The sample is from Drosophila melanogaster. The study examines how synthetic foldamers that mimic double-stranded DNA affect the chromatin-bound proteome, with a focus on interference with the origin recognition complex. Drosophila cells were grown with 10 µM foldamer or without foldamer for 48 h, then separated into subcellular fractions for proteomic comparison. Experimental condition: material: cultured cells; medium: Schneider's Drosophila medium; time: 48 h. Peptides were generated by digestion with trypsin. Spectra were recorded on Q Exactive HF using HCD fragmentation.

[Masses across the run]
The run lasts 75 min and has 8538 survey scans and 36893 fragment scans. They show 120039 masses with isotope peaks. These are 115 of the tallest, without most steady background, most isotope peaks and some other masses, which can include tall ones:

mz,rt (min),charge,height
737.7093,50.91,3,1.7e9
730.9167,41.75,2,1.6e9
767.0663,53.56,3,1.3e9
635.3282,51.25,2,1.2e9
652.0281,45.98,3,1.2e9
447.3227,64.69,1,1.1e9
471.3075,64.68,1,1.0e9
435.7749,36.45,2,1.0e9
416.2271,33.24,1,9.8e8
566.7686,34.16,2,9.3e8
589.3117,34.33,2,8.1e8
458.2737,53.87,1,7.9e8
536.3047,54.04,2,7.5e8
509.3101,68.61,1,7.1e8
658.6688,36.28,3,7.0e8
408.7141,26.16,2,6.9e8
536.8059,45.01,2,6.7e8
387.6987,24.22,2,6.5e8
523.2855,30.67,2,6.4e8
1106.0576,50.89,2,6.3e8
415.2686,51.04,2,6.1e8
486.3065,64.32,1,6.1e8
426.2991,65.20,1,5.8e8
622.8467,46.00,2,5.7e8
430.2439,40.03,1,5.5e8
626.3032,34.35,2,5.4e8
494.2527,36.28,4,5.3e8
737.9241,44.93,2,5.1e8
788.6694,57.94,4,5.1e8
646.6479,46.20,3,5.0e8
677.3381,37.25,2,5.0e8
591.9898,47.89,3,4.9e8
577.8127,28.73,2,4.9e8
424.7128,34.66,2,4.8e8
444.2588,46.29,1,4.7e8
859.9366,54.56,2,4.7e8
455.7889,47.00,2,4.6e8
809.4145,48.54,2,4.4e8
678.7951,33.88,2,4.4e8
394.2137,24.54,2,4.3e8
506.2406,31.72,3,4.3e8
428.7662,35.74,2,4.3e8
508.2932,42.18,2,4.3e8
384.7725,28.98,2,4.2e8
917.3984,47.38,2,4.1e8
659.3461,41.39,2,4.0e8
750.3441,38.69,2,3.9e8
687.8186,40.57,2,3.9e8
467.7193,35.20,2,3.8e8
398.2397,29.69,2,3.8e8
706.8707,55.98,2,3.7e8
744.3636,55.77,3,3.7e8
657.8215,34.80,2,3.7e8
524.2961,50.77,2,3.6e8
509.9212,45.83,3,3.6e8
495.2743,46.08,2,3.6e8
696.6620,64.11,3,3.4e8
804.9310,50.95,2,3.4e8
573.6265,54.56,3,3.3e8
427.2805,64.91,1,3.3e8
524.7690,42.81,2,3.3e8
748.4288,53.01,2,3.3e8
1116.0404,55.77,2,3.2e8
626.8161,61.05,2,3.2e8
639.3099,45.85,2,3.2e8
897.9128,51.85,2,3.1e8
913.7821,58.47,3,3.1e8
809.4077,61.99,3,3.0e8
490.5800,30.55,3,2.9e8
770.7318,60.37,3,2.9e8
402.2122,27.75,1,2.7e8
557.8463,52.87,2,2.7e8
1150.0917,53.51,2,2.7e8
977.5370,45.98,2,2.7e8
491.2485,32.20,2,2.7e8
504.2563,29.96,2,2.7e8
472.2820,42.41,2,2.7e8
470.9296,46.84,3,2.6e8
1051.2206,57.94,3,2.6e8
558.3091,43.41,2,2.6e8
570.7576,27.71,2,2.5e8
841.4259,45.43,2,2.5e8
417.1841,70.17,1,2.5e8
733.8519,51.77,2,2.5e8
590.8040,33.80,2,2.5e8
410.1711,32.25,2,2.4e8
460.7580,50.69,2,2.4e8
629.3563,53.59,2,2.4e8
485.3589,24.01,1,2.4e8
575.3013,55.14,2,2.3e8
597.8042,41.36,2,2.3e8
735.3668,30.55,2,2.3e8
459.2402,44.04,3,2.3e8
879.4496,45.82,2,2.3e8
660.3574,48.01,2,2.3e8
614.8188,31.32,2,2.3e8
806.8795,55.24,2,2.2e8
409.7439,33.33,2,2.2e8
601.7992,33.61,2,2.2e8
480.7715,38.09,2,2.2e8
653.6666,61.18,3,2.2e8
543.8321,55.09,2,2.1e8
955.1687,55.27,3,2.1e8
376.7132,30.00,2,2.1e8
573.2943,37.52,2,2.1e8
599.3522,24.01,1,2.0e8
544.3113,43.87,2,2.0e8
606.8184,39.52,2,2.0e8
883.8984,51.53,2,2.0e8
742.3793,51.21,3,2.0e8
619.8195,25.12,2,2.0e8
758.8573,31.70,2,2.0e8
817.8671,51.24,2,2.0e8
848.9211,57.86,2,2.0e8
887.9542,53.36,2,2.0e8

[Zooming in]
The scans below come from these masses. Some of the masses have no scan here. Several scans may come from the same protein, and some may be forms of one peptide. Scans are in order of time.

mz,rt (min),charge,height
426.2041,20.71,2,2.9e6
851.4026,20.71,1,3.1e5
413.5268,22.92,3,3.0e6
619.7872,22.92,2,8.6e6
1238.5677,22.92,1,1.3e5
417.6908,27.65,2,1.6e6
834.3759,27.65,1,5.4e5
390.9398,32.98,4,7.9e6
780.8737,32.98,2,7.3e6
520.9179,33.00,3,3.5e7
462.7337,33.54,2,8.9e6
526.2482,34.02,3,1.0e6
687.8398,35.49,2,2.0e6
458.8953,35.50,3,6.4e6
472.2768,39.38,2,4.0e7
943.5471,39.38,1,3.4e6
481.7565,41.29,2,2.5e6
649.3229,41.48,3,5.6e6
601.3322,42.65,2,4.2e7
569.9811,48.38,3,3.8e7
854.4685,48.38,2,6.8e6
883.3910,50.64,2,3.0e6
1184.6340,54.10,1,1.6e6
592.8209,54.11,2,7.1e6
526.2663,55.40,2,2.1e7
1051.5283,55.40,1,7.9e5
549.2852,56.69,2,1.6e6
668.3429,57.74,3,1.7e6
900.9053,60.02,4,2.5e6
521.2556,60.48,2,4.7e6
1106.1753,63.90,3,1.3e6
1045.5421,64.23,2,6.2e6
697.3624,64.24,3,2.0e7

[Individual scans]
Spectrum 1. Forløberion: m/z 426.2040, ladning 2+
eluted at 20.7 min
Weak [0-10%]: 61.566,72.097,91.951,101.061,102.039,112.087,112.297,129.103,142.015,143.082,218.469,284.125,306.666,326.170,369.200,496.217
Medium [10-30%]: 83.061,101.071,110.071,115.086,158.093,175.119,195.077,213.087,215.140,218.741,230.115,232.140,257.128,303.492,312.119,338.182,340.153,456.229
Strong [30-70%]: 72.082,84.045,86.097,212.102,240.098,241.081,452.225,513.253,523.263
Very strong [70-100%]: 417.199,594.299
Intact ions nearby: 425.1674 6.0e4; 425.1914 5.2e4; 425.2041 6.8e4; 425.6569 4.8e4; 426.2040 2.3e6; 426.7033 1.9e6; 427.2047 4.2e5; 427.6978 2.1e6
Rank 1: QEAANYR (confidence 0.99)
Source protein: Proteasome subunit alpha type-3 (Prosalpha7, Q9V5C6)
Ions assigned: immonium E-H2O 84.045; a1 101.071; immonium R-NH3 112.087; AA-CO internal 115.086; AA internal 143.082; y1-NH3 158.093; y1 175.119; a2 230.115; b2-H2O 240.098; b2-NH3 241.081; b3-NH3 312.119; y2 338.182; parent-H2O++ 417.199; y3 452.225; b5-H2O 496.217; y4 523.263; y5 594.299

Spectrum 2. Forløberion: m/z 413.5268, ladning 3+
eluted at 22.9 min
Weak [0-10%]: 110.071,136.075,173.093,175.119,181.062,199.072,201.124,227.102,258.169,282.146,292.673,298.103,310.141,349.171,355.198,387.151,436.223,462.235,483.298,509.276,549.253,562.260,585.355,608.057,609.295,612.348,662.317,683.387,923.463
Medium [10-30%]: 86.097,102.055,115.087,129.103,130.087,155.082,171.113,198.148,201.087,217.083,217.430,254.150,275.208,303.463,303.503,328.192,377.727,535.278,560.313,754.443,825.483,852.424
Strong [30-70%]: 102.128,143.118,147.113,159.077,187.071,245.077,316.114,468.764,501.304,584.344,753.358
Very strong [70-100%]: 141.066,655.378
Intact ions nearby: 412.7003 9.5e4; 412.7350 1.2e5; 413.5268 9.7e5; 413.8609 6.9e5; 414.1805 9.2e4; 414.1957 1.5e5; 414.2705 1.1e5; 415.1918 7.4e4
Rank 1: GEEGLDYGGVSR (confidence 0.90)
Source protein: E3 ubiquitin-protein ligase Su(dx) (Su(dx), Q9Y0H4)
Ions assigned: immonium L/I 86.097; immonium E 102.055; immonium Y 136.075; a2 159.077; y1 175.119; b2 187.071; b3-H2O 298.103; b3 316.114; y9++ 462.235; y7 753.358; y9 923.463

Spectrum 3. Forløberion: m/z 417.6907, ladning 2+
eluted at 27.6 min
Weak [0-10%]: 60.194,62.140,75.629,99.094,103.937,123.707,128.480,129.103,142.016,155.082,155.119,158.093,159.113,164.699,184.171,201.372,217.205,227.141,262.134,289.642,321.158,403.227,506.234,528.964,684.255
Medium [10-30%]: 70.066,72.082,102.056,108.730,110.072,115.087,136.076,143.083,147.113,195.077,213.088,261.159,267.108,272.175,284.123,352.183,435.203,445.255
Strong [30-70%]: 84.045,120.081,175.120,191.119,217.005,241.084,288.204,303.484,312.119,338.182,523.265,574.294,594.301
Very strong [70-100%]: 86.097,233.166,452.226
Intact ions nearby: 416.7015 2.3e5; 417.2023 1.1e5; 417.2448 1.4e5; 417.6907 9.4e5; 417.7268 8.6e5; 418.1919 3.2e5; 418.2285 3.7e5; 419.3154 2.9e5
Relative to scan 1, this peptide measures about 17.03 Da lighter. Shared peaks include that scan's y1, y2, y3, y4 and y5.
Rank 1: [Gln->pyro-Glu]-QEAANYR (confidence 0.99)
Source protein: Proteasome subunit alpha type-3 (Prosalpha7, Q9V5C6)
Ions assigned: a1 84.045; immonium E 102.056; immonium Y 136.076; y1-NH3 158.093; y1 175.120; a2 213.088; b2 241.084; y4++ 262.134; a3 284.123; b3 312.119; y2-NH3 321.158; y2 338.182; y3-NH3 435.203; y3 452.226; y4-NH3 506.234; y4 523.265; y5 594.301

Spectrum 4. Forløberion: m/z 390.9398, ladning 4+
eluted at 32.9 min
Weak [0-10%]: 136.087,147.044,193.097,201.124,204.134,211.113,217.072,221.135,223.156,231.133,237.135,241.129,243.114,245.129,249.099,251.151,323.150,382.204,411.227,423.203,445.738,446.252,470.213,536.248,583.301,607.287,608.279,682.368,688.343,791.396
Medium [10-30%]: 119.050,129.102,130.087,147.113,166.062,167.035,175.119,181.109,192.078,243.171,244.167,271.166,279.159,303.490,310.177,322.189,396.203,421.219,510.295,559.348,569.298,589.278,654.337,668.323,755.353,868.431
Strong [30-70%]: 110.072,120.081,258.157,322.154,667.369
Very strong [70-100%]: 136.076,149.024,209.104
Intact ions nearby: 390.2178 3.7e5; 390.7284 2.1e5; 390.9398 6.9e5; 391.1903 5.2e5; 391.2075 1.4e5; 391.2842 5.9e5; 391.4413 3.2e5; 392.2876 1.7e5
Rank 1: AHIFGQHVADYM[Oxidation]R (confidence 0.99)
Source protein: Large ribosomal subunit protein uL18 (RpL5, Q9W5R8)
Ions assigned: immonium H 110.072; immonium F 120.081; immonium Y 136.076; y1 175.119; a2 181.109; b2 209.104; y3-CH4SO++ 211.113; HI-CO internal 223.156; HV internal 237.135; y3++ 243.114; HI internal 251.151; y2-CH4SO 258.157; y2 322.154; b3 322.189; GQH internal 323.150; b7++ 396.203; y3-CH4SO 421.219; HVAD internal 423.203; b8++ 445.738; FGQH internal 470.213; y4-CH4SO 536.248; y5-CH4SO 607.287; b6 654.337; y11-NH3++ 668.323; b7 791.396

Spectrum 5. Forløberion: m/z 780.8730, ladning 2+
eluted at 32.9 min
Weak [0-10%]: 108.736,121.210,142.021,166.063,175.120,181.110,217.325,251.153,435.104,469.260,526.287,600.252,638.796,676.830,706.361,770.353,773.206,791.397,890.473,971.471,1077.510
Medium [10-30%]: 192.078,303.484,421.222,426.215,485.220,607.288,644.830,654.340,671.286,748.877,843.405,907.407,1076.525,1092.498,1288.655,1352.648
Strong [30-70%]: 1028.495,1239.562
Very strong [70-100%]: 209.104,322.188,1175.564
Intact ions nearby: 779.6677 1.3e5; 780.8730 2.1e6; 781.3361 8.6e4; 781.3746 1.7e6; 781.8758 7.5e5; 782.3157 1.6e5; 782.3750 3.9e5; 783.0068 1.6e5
Same neutral mass as scan 4, in a different charge state and at about the same time. Shared peaks include scan 4's b2, b3, b6, b7 and y1.
Rank 1: AHIFGQHVADYM[Oxidation]R (confidence 0.99)
Source protein: Large ribosomal subunit protein uL18 (RpL5, Q9W5R8)
Ions assigned: y1 175.120; a2 181.110; b2 209.104; HI internal 251.153; b3 322.188; y3-CH4SO 421.222; b4 469.260; y3 485.220; b5 526.287; y4 600.252; y5-CH4SO 607.288; y11-CH4SO++ 644.830; b6 654.340; y5 671.286; y11++ 676.830; y6-CH4SO 706.361; parent-CH4SO++ 748.877; y6 770.353; b7 791.397; b8 890.473; y7 907.407; y8-CH4SO 971.471; y9-CH4SO 1028.495; b10 1076.525; y9 1092.498; y10-CH4SO 1175.564; y10 1239.562; y11-CH4SO 1288.655; y11 1352.648

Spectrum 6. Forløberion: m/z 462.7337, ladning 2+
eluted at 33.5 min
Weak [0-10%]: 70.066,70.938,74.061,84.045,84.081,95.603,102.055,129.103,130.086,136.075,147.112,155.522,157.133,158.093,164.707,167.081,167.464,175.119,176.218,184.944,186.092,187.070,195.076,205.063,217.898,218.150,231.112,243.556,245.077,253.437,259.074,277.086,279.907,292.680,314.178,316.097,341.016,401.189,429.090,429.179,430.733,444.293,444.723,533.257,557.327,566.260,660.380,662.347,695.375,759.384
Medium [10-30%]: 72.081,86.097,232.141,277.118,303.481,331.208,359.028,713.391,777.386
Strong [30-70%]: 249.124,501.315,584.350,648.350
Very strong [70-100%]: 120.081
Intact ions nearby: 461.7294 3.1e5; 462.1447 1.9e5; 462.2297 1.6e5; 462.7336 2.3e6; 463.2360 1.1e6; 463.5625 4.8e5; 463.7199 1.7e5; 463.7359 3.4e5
Rank 1: FEM[Oxidation]GLVGR (confidence 0.99)
Source protein: Proteasome subunit alpha type-3 (Prosalpha7, Q9V5C6)
Ions assigned: immonium V 72.081; immonium E-H2O 84.045; immonium L/I 86.097; immonium E 102.055; immonium F 120.081; y1-NH3 158.093; y1 175.119; M[Oxidation]G internal 205.063; y2 232.141; a2 249.124; EM[Oxidation]-H2O internal 259.074; EM[Oxidation] internal 277.086; b2 277.118; y3 331.208; parent-CH4SO++ 430.733; y4 444.293; y5 501.315; y6-CH4SO 584.350; y6 648.350; y7-CH4SO 713.391; y7-H2O 759.384; y7 777.386

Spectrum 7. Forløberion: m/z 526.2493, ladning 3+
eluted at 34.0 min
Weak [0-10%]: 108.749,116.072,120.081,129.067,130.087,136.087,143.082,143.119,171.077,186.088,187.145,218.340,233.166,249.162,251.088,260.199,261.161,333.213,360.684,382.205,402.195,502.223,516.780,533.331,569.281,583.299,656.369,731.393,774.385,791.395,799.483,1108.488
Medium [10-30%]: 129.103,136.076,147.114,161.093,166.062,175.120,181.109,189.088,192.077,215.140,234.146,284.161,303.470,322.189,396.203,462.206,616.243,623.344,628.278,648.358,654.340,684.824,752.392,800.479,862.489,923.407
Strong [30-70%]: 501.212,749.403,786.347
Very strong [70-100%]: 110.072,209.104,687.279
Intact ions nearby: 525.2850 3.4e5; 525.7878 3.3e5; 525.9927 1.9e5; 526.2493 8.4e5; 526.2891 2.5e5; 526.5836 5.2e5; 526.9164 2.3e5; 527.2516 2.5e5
Against scan 5, the neutral mass is about 15.99 Da heavier. The peaks in common include scan 5's b2, b3, b6, b7 and y1. Moved by the same mass: that scan's y3 to 501.212, y4 to 616.243, y5 to 687.279, y6 to 786.347, y7 to 923.407.
Rank 1: AHIFGQHVADYM[Dioxidation]R (confidence 0.90)
Source protein: Large ribosomal subunit protein uL18 (RpL5, Q9W5R8)
Ions assigned: immonium H 110.072; immonium F 120.081; immonium Y 136.076; y1 175.120; a2 181.109; GQ internal 186.088; b2 209.104; IF-CO internal 233.166; IF internal 261.161; b3 322.189; b7++ 396.203; y7++ 462.206; y3 501.212; y4 616.243; y10++ 628.278; b6 654.340; y11++ 684.824; y5 687.279; y6 786.347; b7 791.395; y7 923.407; y9 1108.488

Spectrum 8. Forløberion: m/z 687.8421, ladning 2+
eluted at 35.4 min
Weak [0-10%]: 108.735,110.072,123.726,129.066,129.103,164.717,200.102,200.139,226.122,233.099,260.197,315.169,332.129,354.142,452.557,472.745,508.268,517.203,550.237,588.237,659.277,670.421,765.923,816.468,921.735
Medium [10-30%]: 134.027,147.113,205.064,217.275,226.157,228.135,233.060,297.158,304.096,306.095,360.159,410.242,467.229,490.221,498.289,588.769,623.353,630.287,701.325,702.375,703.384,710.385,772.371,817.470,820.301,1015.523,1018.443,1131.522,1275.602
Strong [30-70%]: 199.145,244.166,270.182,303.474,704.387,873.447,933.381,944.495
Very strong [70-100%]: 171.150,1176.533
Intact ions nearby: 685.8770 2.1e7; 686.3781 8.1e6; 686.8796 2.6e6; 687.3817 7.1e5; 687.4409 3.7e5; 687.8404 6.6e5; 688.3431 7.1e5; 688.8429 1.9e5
Rank 1: VVC[+58.0055]AAYSHELPK (confidence 0.90)
Source protein: Large ribosomal subunit protein uL18 (RpL5, Q9W5R8)
Ions assigned: immonium H 110.072; y1-H2O 129.103; y1 147.113; a2 171.150; b2 199.145; C[+58.0055]A-CO internal 205.064; y2-H2O 226.157; C[+58.0055]A internal 233.060; y2 244.166; C[+58.0055]AA internal 304.096; VC[+58.0055]A internal 332.129; SHE internal 354.142; b3 360.159; SHEL internal 467.229; y8++ 472.745; y9++ 508.268; YSHE internal 517.203; y10++ 588.769; y5 623.353; y6 710.385; y7 873.447; y8 944.495; y9 1015.523; b9 1018.443; b10 1131.522; y10 1176.533; y11 1275.602

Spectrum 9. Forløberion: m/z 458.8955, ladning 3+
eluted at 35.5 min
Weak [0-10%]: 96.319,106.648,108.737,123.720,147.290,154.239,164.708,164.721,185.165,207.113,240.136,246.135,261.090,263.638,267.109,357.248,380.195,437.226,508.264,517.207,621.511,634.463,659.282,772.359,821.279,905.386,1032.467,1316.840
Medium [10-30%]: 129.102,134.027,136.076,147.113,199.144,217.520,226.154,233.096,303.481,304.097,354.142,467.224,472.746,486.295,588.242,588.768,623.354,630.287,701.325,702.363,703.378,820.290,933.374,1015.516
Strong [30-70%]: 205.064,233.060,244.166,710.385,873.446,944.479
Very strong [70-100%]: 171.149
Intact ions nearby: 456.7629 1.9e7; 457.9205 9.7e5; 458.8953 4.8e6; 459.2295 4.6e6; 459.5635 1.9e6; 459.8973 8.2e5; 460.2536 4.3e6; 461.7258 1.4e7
The same neutral mass as scan 8, in a different charge state and at about the same time. The peaks in common include that scan's y5, y6, y7, y8, y8++, y9, y9++ and y10++.
Rank 1: VVC[+58.0055]AAYSHELPK (confidence 0.90)
Source protein: Large ribosomal subunit protein uL18 (RpL5, Q9W5R8)
Ions assigned: y1-H2O 129.102; immonium Y 136.076; y1 147.113; a2 171.149; b2 199.144; C[+58.0055]A-CO internal 205.064; y2-H2O 226.154; C[+58.0055]A internal 233.060; VC[+58.0055]-CO internal 233.096; y2 244.166; VC[+58.0055] internal 261.090; HE internal 267.109; C[+58.0055]AA internal 304.097; SHE internal 354.142; y3 357.248; HEL internal 380.195; y7++ 437.226; SHEL internal 467.224; y8++ 472.746; y4 486.295; y9++ 508.264; YSHE internal 517.207; y10++ 588.768; y5 623.354; y6 710.385; y7 873.446; y8 944.479; y9 1015.516

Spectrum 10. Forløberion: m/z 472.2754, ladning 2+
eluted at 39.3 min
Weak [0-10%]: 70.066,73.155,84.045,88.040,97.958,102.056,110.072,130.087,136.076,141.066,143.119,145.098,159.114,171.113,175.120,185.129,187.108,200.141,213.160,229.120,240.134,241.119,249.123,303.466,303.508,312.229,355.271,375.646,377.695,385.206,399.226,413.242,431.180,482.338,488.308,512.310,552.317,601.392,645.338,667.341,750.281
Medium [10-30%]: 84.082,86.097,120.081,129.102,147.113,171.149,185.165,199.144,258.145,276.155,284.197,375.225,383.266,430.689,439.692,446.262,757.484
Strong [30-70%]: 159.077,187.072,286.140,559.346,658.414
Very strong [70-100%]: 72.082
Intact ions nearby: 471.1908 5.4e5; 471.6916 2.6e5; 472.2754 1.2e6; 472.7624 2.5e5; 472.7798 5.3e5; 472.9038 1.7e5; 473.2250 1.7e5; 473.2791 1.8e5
Rank 1: DAVVLAVEK (confidence 0.99)
Source protein: Proteasome subunit alpha type-3 (Prosalpha7, Q9V5C6)
Ions assigned: immonium V 72.082; immonium E-H2O 84.045; immonium K-NH3 84.082; immonium L/I 86.097; a1 88.040; immonium E 102.056; y1-H2O 129.102; y1-NH3 130.087; AV-CO internal 143.119; y1 147.113; a2 159.077; AV internal 171.113; VV-CO internal 171.149; LA internal 185.129; VL-CO internal 185.165; b2 187.072; VV internal 199.144; VL internal 213.160; VE internal 229.120; a3 258.145; y2 276.155; VLA internal 284.197; b3 286.140; VVL internal 312.229; y3 375.225; AVVL internal 383.266; b4 385.206; LAVE internal 413.242; y4 446.262; y5 559.346; y6 658.414; y7 757.484

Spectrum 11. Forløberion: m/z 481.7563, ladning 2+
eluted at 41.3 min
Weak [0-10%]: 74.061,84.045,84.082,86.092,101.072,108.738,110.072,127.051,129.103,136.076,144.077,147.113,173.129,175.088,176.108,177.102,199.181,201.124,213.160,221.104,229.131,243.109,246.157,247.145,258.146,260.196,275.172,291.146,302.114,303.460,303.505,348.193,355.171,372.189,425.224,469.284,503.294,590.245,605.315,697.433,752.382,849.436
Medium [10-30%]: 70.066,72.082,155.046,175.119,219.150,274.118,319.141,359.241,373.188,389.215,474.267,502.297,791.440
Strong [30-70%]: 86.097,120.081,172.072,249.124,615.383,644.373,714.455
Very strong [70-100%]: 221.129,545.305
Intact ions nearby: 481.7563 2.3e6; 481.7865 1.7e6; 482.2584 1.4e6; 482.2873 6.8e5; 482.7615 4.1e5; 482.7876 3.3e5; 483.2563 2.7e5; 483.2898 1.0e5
Rank 1: GNFVADIAR (confidence 0.99)
Source protein: Proteasome subunit alpha type-3 (Prosalpha7, Q9V5C6)
Ions assigned: immonium V 72.082; immonium L/I 86.097; immonium F 120.081; a2 144.077; b2-NH3 155.046; b2 172.072; y1 175.119; FV-CO internal 219.150; y2-NH3 229.131; y2 246.157; FV internal 247.145; a3 291.146; b3-NH3 302.114; b3 319.141; y3 359.241; y4 474.267; y5 545.305; y6 644.373; y7 791.440

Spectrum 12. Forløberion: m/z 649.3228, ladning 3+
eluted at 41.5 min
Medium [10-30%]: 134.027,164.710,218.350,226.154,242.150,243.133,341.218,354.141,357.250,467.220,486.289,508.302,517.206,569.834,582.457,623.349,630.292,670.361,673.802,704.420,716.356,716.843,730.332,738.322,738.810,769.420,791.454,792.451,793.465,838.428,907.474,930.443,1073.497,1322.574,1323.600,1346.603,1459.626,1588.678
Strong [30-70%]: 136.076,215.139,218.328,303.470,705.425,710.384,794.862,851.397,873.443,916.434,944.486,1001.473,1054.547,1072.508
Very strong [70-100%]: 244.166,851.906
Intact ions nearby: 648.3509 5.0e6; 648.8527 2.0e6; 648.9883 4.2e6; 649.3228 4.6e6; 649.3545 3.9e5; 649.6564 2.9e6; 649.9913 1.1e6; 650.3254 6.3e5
Rank 1: IEGDRVVC[+58.0055]AAYSHELPK selected as M+1 (confidence 0.90)
Source protein: Large ribosomal subunit protein uL18 (RpL5, Q9W5R8)
Ions assigned: immonium Y 136.076; a2 215.139; y2-H2O 226.154; b2 243.133; y2 244.166; SHE internal 354.141; y3 357.250; y4 486.289; YSHE internal 517.206; y5 623.349; b6 670.361; y6 710.384; b13++ 730.332; b7 769.420; b14++ 794.862; b15++ 851.397; y15++ 851.906; y7 873.443; y16++ 916.434; b8 930.443; y8 944.486; b9 1001.473; b10 1072.508; b14 1588.678

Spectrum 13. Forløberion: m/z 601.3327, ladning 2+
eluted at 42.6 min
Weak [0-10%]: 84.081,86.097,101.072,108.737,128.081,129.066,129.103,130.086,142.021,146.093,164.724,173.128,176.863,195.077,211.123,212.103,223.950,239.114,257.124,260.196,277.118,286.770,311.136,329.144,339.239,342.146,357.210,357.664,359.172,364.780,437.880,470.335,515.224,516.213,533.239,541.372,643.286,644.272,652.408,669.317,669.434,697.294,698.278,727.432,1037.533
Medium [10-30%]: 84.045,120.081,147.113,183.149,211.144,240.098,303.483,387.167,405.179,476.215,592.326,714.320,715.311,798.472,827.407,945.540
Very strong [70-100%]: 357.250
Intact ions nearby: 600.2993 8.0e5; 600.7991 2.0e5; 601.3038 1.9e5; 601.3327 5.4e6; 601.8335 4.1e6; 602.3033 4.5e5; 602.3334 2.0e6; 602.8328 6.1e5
Rank 1: QQFEQAIPLK (confidence 0.99)
Source protein: Proteasome subunit alpha type-3 (Prosalpha7, Q9V5C6)
Ions assigned: immonium E-H2O 84.045; immonium K-NH3 84.081; immonium L/I 86.097; a1 101.072; immonium F 120.081; y1-H2O 129.103; y1-NH3 130.086; y1 147.113; IP-CO internal 183.149; IP internal 211.144; b2-H2O 239.114; b2-NH3 240.098; b2 257.124; y2 260.196; FE internal 277.118; EQA-H2O internal 311.136; EQA internal 329.144; y3-H2O 339.239; y3 357.250; b3-NH3 387.167; QFE internal 405.179; y4 470.335; FEQA internal 476.215; b4-H2O 515.224; b4-NH3 516.213; b4 533.239; y5 541.372; parent-H2O++ 592.326; b5-H2O 643.286; b5-NH3 644.272; y6-NH3 652.408; y6 669.434; b6-H2O 714.320; b6-NH3 715.311; y7 798.472; b7-H2O 827.407; y8 945.540; b9-H2O 1037.533

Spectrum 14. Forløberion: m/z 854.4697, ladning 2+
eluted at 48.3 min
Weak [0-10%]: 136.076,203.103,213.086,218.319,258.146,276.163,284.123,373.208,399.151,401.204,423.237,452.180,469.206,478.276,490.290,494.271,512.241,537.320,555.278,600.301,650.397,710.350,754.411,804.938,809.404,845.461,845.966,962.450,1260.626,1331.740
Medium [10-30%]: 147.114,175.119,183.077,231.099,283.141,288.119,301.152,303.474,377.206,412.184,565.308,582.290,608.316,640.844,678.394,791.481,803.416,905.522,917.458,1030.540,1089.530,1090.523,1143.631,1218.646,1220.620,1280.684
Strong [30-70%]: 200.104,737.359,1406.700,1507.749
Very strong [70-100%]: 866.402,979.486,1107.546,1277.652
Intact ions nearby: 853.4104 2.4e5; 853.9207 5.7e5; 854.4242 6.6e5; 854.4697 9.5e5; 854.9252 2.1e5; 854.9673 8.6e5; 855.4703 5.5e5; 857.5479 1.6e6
Rank 1: VTGGLHLINPSELTEK (confidence 0.99)
Source protein: Proteasome subunit alpha type-3 (Prosalpha7, Q9V5C6)
Ions assigned: y1 147.114; b3 258.146; y3 377.206; HLIN internal 478.276; y4 490.290; b6 565.308; y11++ 640.844; a7 650.397; b7 678.394; y14++ 754.411; b8 791.481; y7 803.416; y15++ 804.938; parent-H2O++ 845.461; parent-NH3++ 845.966; b9 905.522; y8 917.458; y9 1030.540; y10 1143.631; b12 1218.646; y11 1280.684; b13 1331.740
Likely interfering peptide: AQTEGLQLEENAFTR, charge 2, m/z 853.92; its peaks: y1 175.119; b2 200.104; b3 301.152; y3 423.237; y4 494.271; b6 600.301; y5 608.316; y6 737.359; y7 866.402; y8 979.486; y9 1107.546; y11 1277.652; y12 1406.700; y13 1507.749

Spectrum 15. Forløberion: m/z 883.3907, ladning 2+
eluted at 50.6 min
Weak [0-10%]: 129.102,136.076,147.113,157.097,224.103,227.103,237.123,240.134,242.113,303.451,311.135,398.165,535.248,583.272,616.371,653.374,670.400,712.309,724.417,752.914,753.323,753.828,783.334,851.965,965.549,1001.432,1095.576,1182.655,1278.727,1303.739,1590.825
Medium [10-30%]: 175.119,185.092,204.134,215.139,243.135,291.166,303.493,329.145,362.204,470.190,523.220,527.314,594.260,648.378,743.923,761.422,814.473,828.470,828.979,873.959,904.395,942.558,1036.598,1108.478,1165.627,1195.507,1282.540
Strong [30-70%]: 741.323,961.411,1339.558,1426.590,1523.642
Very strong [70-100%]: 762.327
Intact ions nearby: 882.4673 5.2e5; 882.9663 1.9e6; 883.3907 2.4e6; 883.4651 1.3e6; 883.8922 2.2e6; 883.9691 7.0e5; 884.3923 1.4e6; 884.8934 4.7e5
Rank 1: IEPSGSSFGYFAC[+58.0055]ASGK (confidence 0.90)
Source protein: Proteasome subunit alpha type-3 (Prosalpha7, Q9V5C6)
Ions assigned: y1-H2O 129.102; immonium Y 136.076; y1 147.113; PS-CO internal 157.097; PS internal 185.092; y2 204.134; a2 215.139; PSG-H2O internal 224.103; EP internal 227.103; PSG internal 242.113; b2 243.135; y3 291.166; PSGS internal 329.145; y4 362.204; y5 523.220; y6 594.260; y7 741.323; y15-H2O++ 753.323; y15-H2O++ isotope 753.828; y15++ 762.327; y8 904.395; y9 961.411; y10 1108.478; y11 1195.507; y12 1282.540; y13 1339.558; y14 1426.590; y15 1523.642

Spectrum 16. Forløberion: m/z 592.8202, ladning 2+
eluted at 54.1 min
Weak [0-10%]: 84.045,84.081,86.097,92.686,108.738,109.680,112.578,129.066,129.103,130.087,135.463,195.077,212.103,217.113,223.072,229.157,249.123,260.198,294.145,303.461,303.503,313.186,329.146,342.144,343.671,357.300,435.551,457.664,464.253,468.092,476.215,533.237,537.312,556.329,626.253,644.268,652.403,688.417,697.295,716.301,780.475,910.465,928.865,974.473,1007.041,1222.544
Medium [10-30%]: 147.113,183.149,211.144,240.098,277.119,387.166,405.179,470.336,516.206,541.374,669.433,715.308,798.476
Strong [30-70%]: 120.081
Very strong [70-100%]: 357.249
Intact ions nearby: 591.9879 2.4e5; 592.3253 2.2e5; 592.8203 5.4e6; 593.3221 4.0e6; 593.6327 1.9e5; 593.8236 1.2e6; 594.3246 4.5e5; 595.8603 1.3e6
Against scan 13, this peptide measures about 17.03 Da lighter. Shared peaks include scan 13's y1, y2, y3, y4, y5, y6 and y7. Moved by the same mass: that scan's b2 to 240.098, b4 to 516.206.
Rank 1: [Gln->pyro-Glu]-QQFEQAIPLK (confidence 0.99)
Source protein: Proteasome subunit alpha type-3 (Prosalpha7, Q9V5C6)
Ions assigned: a1 84.045; immonium K-NH3 84.081; immonium L/I 86.097; immonium F 120.081; y1-H2O 129.103; y1-NH3 130.087; y1 147.113; IP-CO internal 183.149; IP internal 211.144; a2 212.103; b2-NH3 223.072; b2 240.098; FE-CO internal 249.123; y2 260.198; FE internal 277.119; QAI internal 313.186; EQA internal 329.146; y3 357.249; b3 387.166; QFE internal 405.179; y4 470.336; FEQA internal 476.215; b4 516.206; QFEQ internal 533.237; y9++ 537.312; y5 541.374; b5-H2O 626.253; b5 644.268; y6-NH3 652.403; y6 669.433; b6-H2O 697.295; b6 715.308; y7-H2O 780.475; y7 798.476

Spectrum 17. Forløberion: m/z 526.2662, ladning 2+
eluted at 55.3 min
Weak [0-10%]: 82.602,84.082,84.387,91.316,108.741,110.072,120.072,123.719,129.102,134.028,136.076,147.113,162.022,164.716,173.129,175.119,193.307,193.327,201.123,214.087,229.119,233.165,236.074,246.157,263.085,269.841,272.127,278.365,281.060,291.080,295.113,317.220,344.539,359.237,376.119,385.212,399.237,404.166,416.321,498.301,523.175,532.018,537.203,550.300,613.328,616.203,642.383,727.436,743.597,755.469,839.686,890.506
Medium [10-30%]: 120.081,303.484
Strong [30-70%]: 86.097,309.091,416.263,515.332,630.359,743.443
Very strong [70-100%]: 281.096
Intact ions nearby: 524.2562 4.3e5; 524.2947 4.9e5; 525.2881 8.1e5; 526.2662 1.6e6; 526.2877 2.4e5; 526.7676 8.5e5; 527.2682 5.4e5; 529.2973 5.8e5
Rank 1: C[+58.0055]FLDVGLAR (confidence 0.90)
Source protein: Large ribosomal subunit protein uL18 (RpL5, Q9W5R8)
Ions assigned: immonium L/I 86.097; immonium F 120.081; a1 134.028; y1 175.119; LD-CO internal 201.123; LD internal 229.119; y2 246.157; DVG internal 272.127; a2 281.096; b2-H2O 291.080; b2 309.091; y3 359.237; LDVG internal 385.212; y4-NH3 399.237; b3-H2O 404.166; y4 416.263; y5-NH3 498.301; y5 515.332; b4 537.203; y6-NH3 613.328; y6 630.359; y7 743.443; y8 890.506

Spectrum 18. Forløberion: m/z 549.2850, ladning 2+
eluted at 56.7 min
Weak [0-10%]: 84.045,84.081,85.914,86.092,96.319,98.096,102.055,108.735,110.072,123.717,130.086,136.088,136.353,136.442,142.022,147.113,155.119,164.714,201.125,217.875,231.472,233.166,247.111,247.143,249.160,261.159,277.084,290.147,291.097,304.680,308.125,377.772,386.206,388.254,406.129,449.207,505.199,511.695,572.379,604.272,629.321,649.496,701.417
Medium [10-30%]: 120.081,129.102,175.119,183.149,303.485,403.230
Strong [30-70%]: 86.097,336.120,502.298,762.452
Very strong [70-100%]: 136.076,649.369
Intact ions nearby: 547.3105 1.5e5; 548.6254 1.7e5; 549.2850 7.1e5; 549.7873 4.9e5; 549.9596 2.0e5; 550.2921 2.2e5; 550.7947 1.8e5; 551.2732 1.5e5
Rank 1: DGYLFVIDR (confidence 0.99)
Source protein: IP13241p (Dmel\CG18586, Q9VRQ5)
Ions assigned: immonium L/I 86.097; immonium F 120.081; immonium Y 136.076; y1 175.119; LF-CO internal 233.166; FV internal 247.143; LF internal 261.159; y2 290.147; a3 308.125; b3 336.120; y3-NH3 386.206; y3 403.230; b4 449.207; y4 502.298; y5 649.369; y6 762.452

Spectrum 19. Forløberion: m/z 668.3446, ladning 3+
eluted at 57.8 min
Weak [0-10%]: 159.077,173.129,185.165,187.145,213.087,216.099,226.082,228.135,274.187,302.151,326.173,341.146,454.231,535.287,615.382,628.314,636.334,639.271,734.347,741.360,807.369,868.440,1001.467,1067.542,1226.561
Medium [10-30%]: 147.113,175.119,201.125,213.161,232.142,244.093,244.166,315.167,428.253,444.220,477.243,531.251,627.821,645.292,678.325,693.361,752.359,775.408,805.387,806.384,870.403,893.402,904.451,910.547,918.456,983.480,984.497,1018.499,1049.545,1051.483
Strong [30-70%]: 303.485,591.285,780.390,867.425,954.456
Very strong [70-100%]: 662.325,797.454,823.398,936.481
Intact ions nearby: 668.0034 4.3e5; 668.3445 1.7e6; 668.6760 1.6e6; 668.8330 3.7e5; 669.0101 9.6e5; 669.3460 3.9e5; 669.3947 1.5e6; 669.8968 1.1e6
Rank 1: DGIDHTLAILSSSGTSGFPK (confidence 0.99)
Source protein: IP13241p (Dmel\CG18586, Q9VRQ5)
Ions assigned: y1 147.113; GT internal 159.077; LS-CO internal 173.129; LS internal 201.125; y2 244.166; GFP internal 302.151; y5 535.287; y6 636.334; b6 639.271; y7 693.361; b7-H2O 734.347; b7 752.359; y8 780.390; b8-H2O 805.387; b8 823.398; y9 867.425; b9 936.481; y10 954.456; y11 1067.542

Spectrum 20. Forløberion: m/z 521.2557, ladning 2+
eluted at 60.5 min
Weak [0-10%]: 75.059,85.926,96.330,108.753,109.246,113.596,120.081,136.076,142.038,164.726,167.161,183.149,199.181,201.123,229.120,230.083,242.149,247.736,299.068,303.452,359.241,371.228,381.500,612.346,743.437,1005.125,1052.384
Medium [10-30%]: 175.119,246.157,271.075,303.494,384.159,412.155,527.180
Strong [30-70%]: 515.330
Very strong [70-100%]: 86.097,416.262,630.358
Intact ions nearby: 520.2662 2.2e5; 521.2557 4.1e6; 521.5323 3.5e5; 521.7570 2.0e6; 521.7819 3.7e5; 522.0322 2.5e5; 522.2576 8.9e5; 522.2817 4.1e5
Rank 1: C[+47.9847]FLDVGLAR (confidence 0.40); alternatively other (confidence 0.60)
Source protein: Large ribosomal subunit protein uL18 (RpL5, Q9W5R8), if the peptide is right
Ions assigned: immonium L/I 86.097; immonium F 120.081; y1 175.119; LD-CO internal 201.123; LD internal 229.120; GLA internal 242.149; y2 246.157; a2 271.075; b2 299.068; y3 359.241; a3 384.159; b3 412.155; y4 416.262; y5 515.330; b4 527.180; y6-H2O 612.346; y6 630.358; y7 743.437

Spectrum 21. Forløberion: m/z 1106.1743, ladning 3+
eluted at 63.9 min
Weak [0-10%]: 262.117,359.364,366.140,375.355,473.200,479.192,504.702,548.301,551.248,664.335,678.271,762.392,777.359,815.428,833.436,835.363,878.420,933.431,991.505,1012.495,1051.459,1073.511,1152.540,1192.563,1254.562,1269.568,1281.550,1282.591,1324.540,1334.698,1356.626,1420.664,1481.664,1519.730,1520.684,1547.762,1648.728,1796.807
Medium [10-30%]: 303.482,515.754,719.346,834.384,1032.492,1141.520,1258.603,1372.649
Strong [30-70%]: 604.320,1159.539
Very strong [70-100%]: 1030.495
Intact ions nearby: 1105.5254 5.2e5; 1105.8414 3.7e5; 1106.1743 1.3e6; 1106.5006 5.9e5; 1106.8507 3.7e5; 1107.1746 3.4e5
Rank 1: LGLDSLYAGC[+58.0055]TEVTGEEFNVEPVDDGPGAFR selected as M+1 (confidence 0.90)
Source protein: Large ribosomal subunit protein uL18 (RpL5, Q9W5R8)
Ions assigned: FN internal 262.117; y10++ 515.754; y6 604.320; y7 719.346; b7 762.392; b8-H2O 815.428; b8 833.436; y8 834.384; y9 933.431; y10-H2O 1012.495; y10 1030.495; b10 1051.459; y20-H2O++ 1073.511; y11-H2O 1141.520; b11 1152.540; y11 1159.539; y12 1258.603; b12 1281.550; y13 1372.649; b14 1481.664; y14 1519.730; b15-H2O 1520.684; y15 1648.728; b17 1796.807

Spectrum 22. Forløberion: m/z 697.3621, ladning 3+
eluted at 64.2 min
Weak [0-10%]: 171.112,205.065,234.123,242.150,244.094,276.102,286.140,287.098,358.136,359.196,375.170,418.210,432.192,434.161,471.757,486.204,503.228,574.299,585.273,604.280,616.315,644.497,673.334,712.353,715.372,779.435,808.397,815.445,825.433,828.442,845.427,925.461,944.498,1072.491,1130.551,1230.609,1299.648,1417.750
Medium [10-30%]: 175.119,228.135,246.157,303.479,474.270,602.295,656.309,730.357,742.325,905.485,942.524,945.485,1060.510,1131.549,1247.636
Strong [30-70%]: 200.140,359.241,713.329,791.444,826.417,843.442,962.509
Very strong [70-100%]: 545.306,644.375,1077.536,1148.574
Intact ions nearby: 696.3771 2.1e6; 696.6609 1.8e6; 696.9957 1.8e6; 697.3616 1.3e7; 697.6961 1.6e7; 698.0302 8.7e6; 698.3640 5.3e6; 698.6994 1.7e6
Against scan 11, the neutral mass is about 1127.57 Da heavier. The peaks in common include scan 11's y1, y2, y3, y4, y5, y6 and y7. Moved by the same mass: scan 11's b2 to 1299.648 (b14 here).
Rank 1: NIGM[Oxidation]AVAGLVADGNFVADIAR (confidence 0.99)
Source protein: Proteasome subunit alpha type-3 (Prosalpha7, Q9V5C6)
Ions assigned: IG internal 171.112; y1 175.119; a2 200.140; GM[Oxidation] internal 205.065; b2 228.135; AVA internal 242.150; ADG internal 244.094; y2 246.157; GM[Oxidation]A internal 276.102; VAD internal 286.140; DGN internal 287.098; ADGN internal 358.136; y3 359.241; GM[Oxidation]AV internal 375.170; GNFV internal 418.210; b4 432.192; y4 474.270; b5-NH3 486.204; b5 503.228; y5 545.306; b6-NH3 585.273; b6 602.295; y6 644.375; b7-NH3 656.309; b7 673.334; b8-H2O 712.353; b8-NH3 713.329; b8 730.357; y7 791.444; a9 815.445; b9-H2O 825.433; b9-NH3 826.417; b9 843.442; y8 905.485; y9-H2O 944.498; y9-NH3 945.485; y9 962.509; y10-NH3 1060.510; y10 1077.536; y11-NH3 1131.549; y11 1148.574; y12-NH3 1230.609; y12 1247.636; b14 1299.648; y14 1417.750

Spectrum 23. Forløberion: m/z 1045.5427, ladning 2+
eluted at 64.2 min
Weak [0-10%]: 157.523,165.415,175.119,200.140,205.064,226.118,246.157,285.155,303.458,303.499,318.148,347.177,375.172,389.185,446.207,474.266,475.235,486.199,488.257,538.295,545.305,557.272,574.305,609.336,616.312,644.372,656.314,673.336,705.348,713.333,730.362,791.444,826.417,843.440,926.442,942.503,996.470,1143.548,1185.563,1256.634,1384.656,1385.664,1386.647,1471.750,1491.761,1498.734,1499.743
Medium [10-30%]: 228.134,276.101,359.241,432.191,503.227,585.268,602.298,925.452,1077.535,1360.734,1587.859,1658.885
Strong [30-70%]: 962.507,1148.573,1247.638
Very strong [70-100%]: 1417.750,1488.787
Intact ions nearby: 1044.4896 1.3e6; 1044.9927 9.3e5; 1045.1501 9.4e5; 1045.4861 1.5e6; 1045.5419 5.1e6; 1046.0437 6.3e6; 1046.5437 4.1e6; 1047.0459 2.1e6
The same neutral mass as scan 22, in a different charge state and at about the same time. Recurring here: that scan's y5, y6, y7, y9, y10, y11, y12 and y14.
Rank 1: NIGM[Oxidation]AVAGLVADGNFVADIAR (confidence 0.99)
Source protein: Proteasome subunit alpha type-3 (Prosalpha7, Q9V5C6)
Ions assigned: y1 175.119; a2 200.140; GM[Oxidation] internal 205.064; b2 228.134; y2 246.157; GM[Oxidation]A internal 276.101; b3 285.155; IGM[Oxidation] internal 318.148; y3 359.241; GM[Oxidation]AV internal 375.172; IGM[Oxidation]A internal 389.185; b4 432.191; y4 474.266; a5 475.235; b5-NH3 486.199; b5 503.227; y5 545.305; a6 574.305; b6-NH3 585.268; b6 602.298; b7-CH4SO 609.336; y6 644.372; b7-NH3 656.314; b7 673.336; b8-NH3 713.333; b8 730.362; y7 791.444; b9-NH3 826.417; b9 843.440; b10 942.503; y9 962.507; y10 1077.535; y11 1148.573; y12 1247.638; y13 1360.734; y14 1417.750; y15-NH3 1471.750; y15 1488.787; y16 1587.859; y17 1658.885

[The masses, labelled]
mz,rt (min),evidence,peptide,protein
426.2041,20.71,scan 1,QEAANYR,Prosalpha7
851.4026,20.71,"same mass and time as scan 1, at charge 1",QEAANYR,Prosalpha7
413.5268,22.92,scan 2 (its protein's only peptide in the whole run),GEEGLDYGGVSR,Su(dx) (rests on one peptide)
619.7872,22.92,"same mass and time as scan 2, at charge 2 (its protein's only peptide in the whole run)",GEEGLDYGGVSR,Su(dx) (rests on one peptide)
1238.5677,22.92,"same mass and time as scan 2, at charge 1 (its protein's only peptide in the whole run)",GEEGLDYGGVSR,Su(dx) (rests on one peptide)
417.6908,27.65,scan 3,[Gln->pyro-Glu]-QEAANYR,Prosalpha7
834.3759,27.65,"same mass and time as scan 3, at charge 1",[Gln->pyro-Glu]-QEAANYR,Prosalpha7
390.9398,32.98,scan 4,AHIFGQHVADYM[Oxidation]R,RpL5
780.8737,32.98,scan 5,AHIFGQHVADYM[Oxidation]R,RpL5
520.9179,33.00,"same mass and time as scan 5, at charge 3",AHIFGQHVADYM[Oxidation]R,RpL5
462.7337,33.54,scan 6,FEM[Oxidation]GLVGR,Prosalpha7
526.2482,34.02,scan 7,AHIFGQHVADYM[Dioxidation]R,RpL5
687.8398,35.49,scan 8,VVC[+58.0055]AAYSHELPK,RpL5
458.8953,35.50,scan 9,VVC[+58.0055]AAYSHELPK,RpL5
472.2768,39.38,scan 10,DAVVLAVEK,Prosalpha7
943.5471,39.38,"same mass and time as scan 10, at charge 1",DAVVLAVEK,Prosalpha7
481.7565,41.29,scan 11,GNFVADIAR,Prosalpha7
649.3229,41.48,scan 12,IEGDRVVC[+58.0055]AAYSHELPK selected as M+1,RpL5
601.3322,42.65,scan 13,QQFEQAIPLK,Prosalpha7
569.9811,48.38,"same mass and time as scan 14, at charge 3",VTGGLHLINPSELTEK,Prosalpha7
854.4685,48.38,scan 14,VTGGLHLINPSELTEK,Prosalpha7
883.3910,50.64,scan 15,IEPSGSSFGYFAC[+58.0055]ASGK,Prosalpha7
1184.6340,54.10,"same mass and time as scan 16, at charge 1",[Gln->pyro-Glu]-QQFEQAIPLK,Prosalpha7
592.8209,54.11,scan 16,[Gln->pyro-Glu]-QQFEQAIPLK,Prosalpha7
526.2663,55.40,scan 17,C[+58.0055]FLDVGLAR,RpL5
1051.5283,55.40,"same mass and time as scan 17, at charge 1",C[+58.0055]FLDVGLAR,RpL5
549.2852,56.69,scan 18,DGYLFVIDR,IP13241p (Q9VRQ5)
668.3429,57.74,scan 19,DGIDHTLAILSSSGTSGFPK,IP13241p (Q9VRQ5)
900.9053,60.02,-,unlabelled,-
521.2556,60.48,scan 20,C[+47.9847]FLDVGLAR (only a guess),"RpL5, if the peptide is right"
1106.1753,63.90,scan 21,LGLDSLYAGC[+58.0055]TEVTGEEFNVEPVDDGPGAFR selected as M+1,RpL5
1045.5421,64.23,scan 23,NIGM[Oxidation]AVAGLVADGNFVADIAR,Prosalpha7
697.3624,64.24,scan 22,NIGM[Oxidation]AVAGLVADGNFVADIAR,Prosalpha7

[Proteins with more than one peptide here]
- Scans 1, 3, 6, 10, 11, 13, 14, 15, 16, 22 and 23: 8 peptides of Proteasome subunit alpha type-3 (Prosalpha7, Q9V5C6). These scans cover residues 44-52, 73-110, 152-168 and 211-234 of its 253 residues.
- Scans 4, 5, 7, 8, 9, 12, 17 and 21: 5 peptides of Large ribosomal subunit protein uL18 (RpL5, Q9W5R8). These scans cover residues 69-85, 113-152 and 197-209 of its 299 residues. Scan 20 may belong here too.
- Scans 18 and 19: 2 peptides of IP13241p (Dmel\CG18586, Q9VRQ5). These scans cover residues 193-212 and 427-435 of its 545 residues.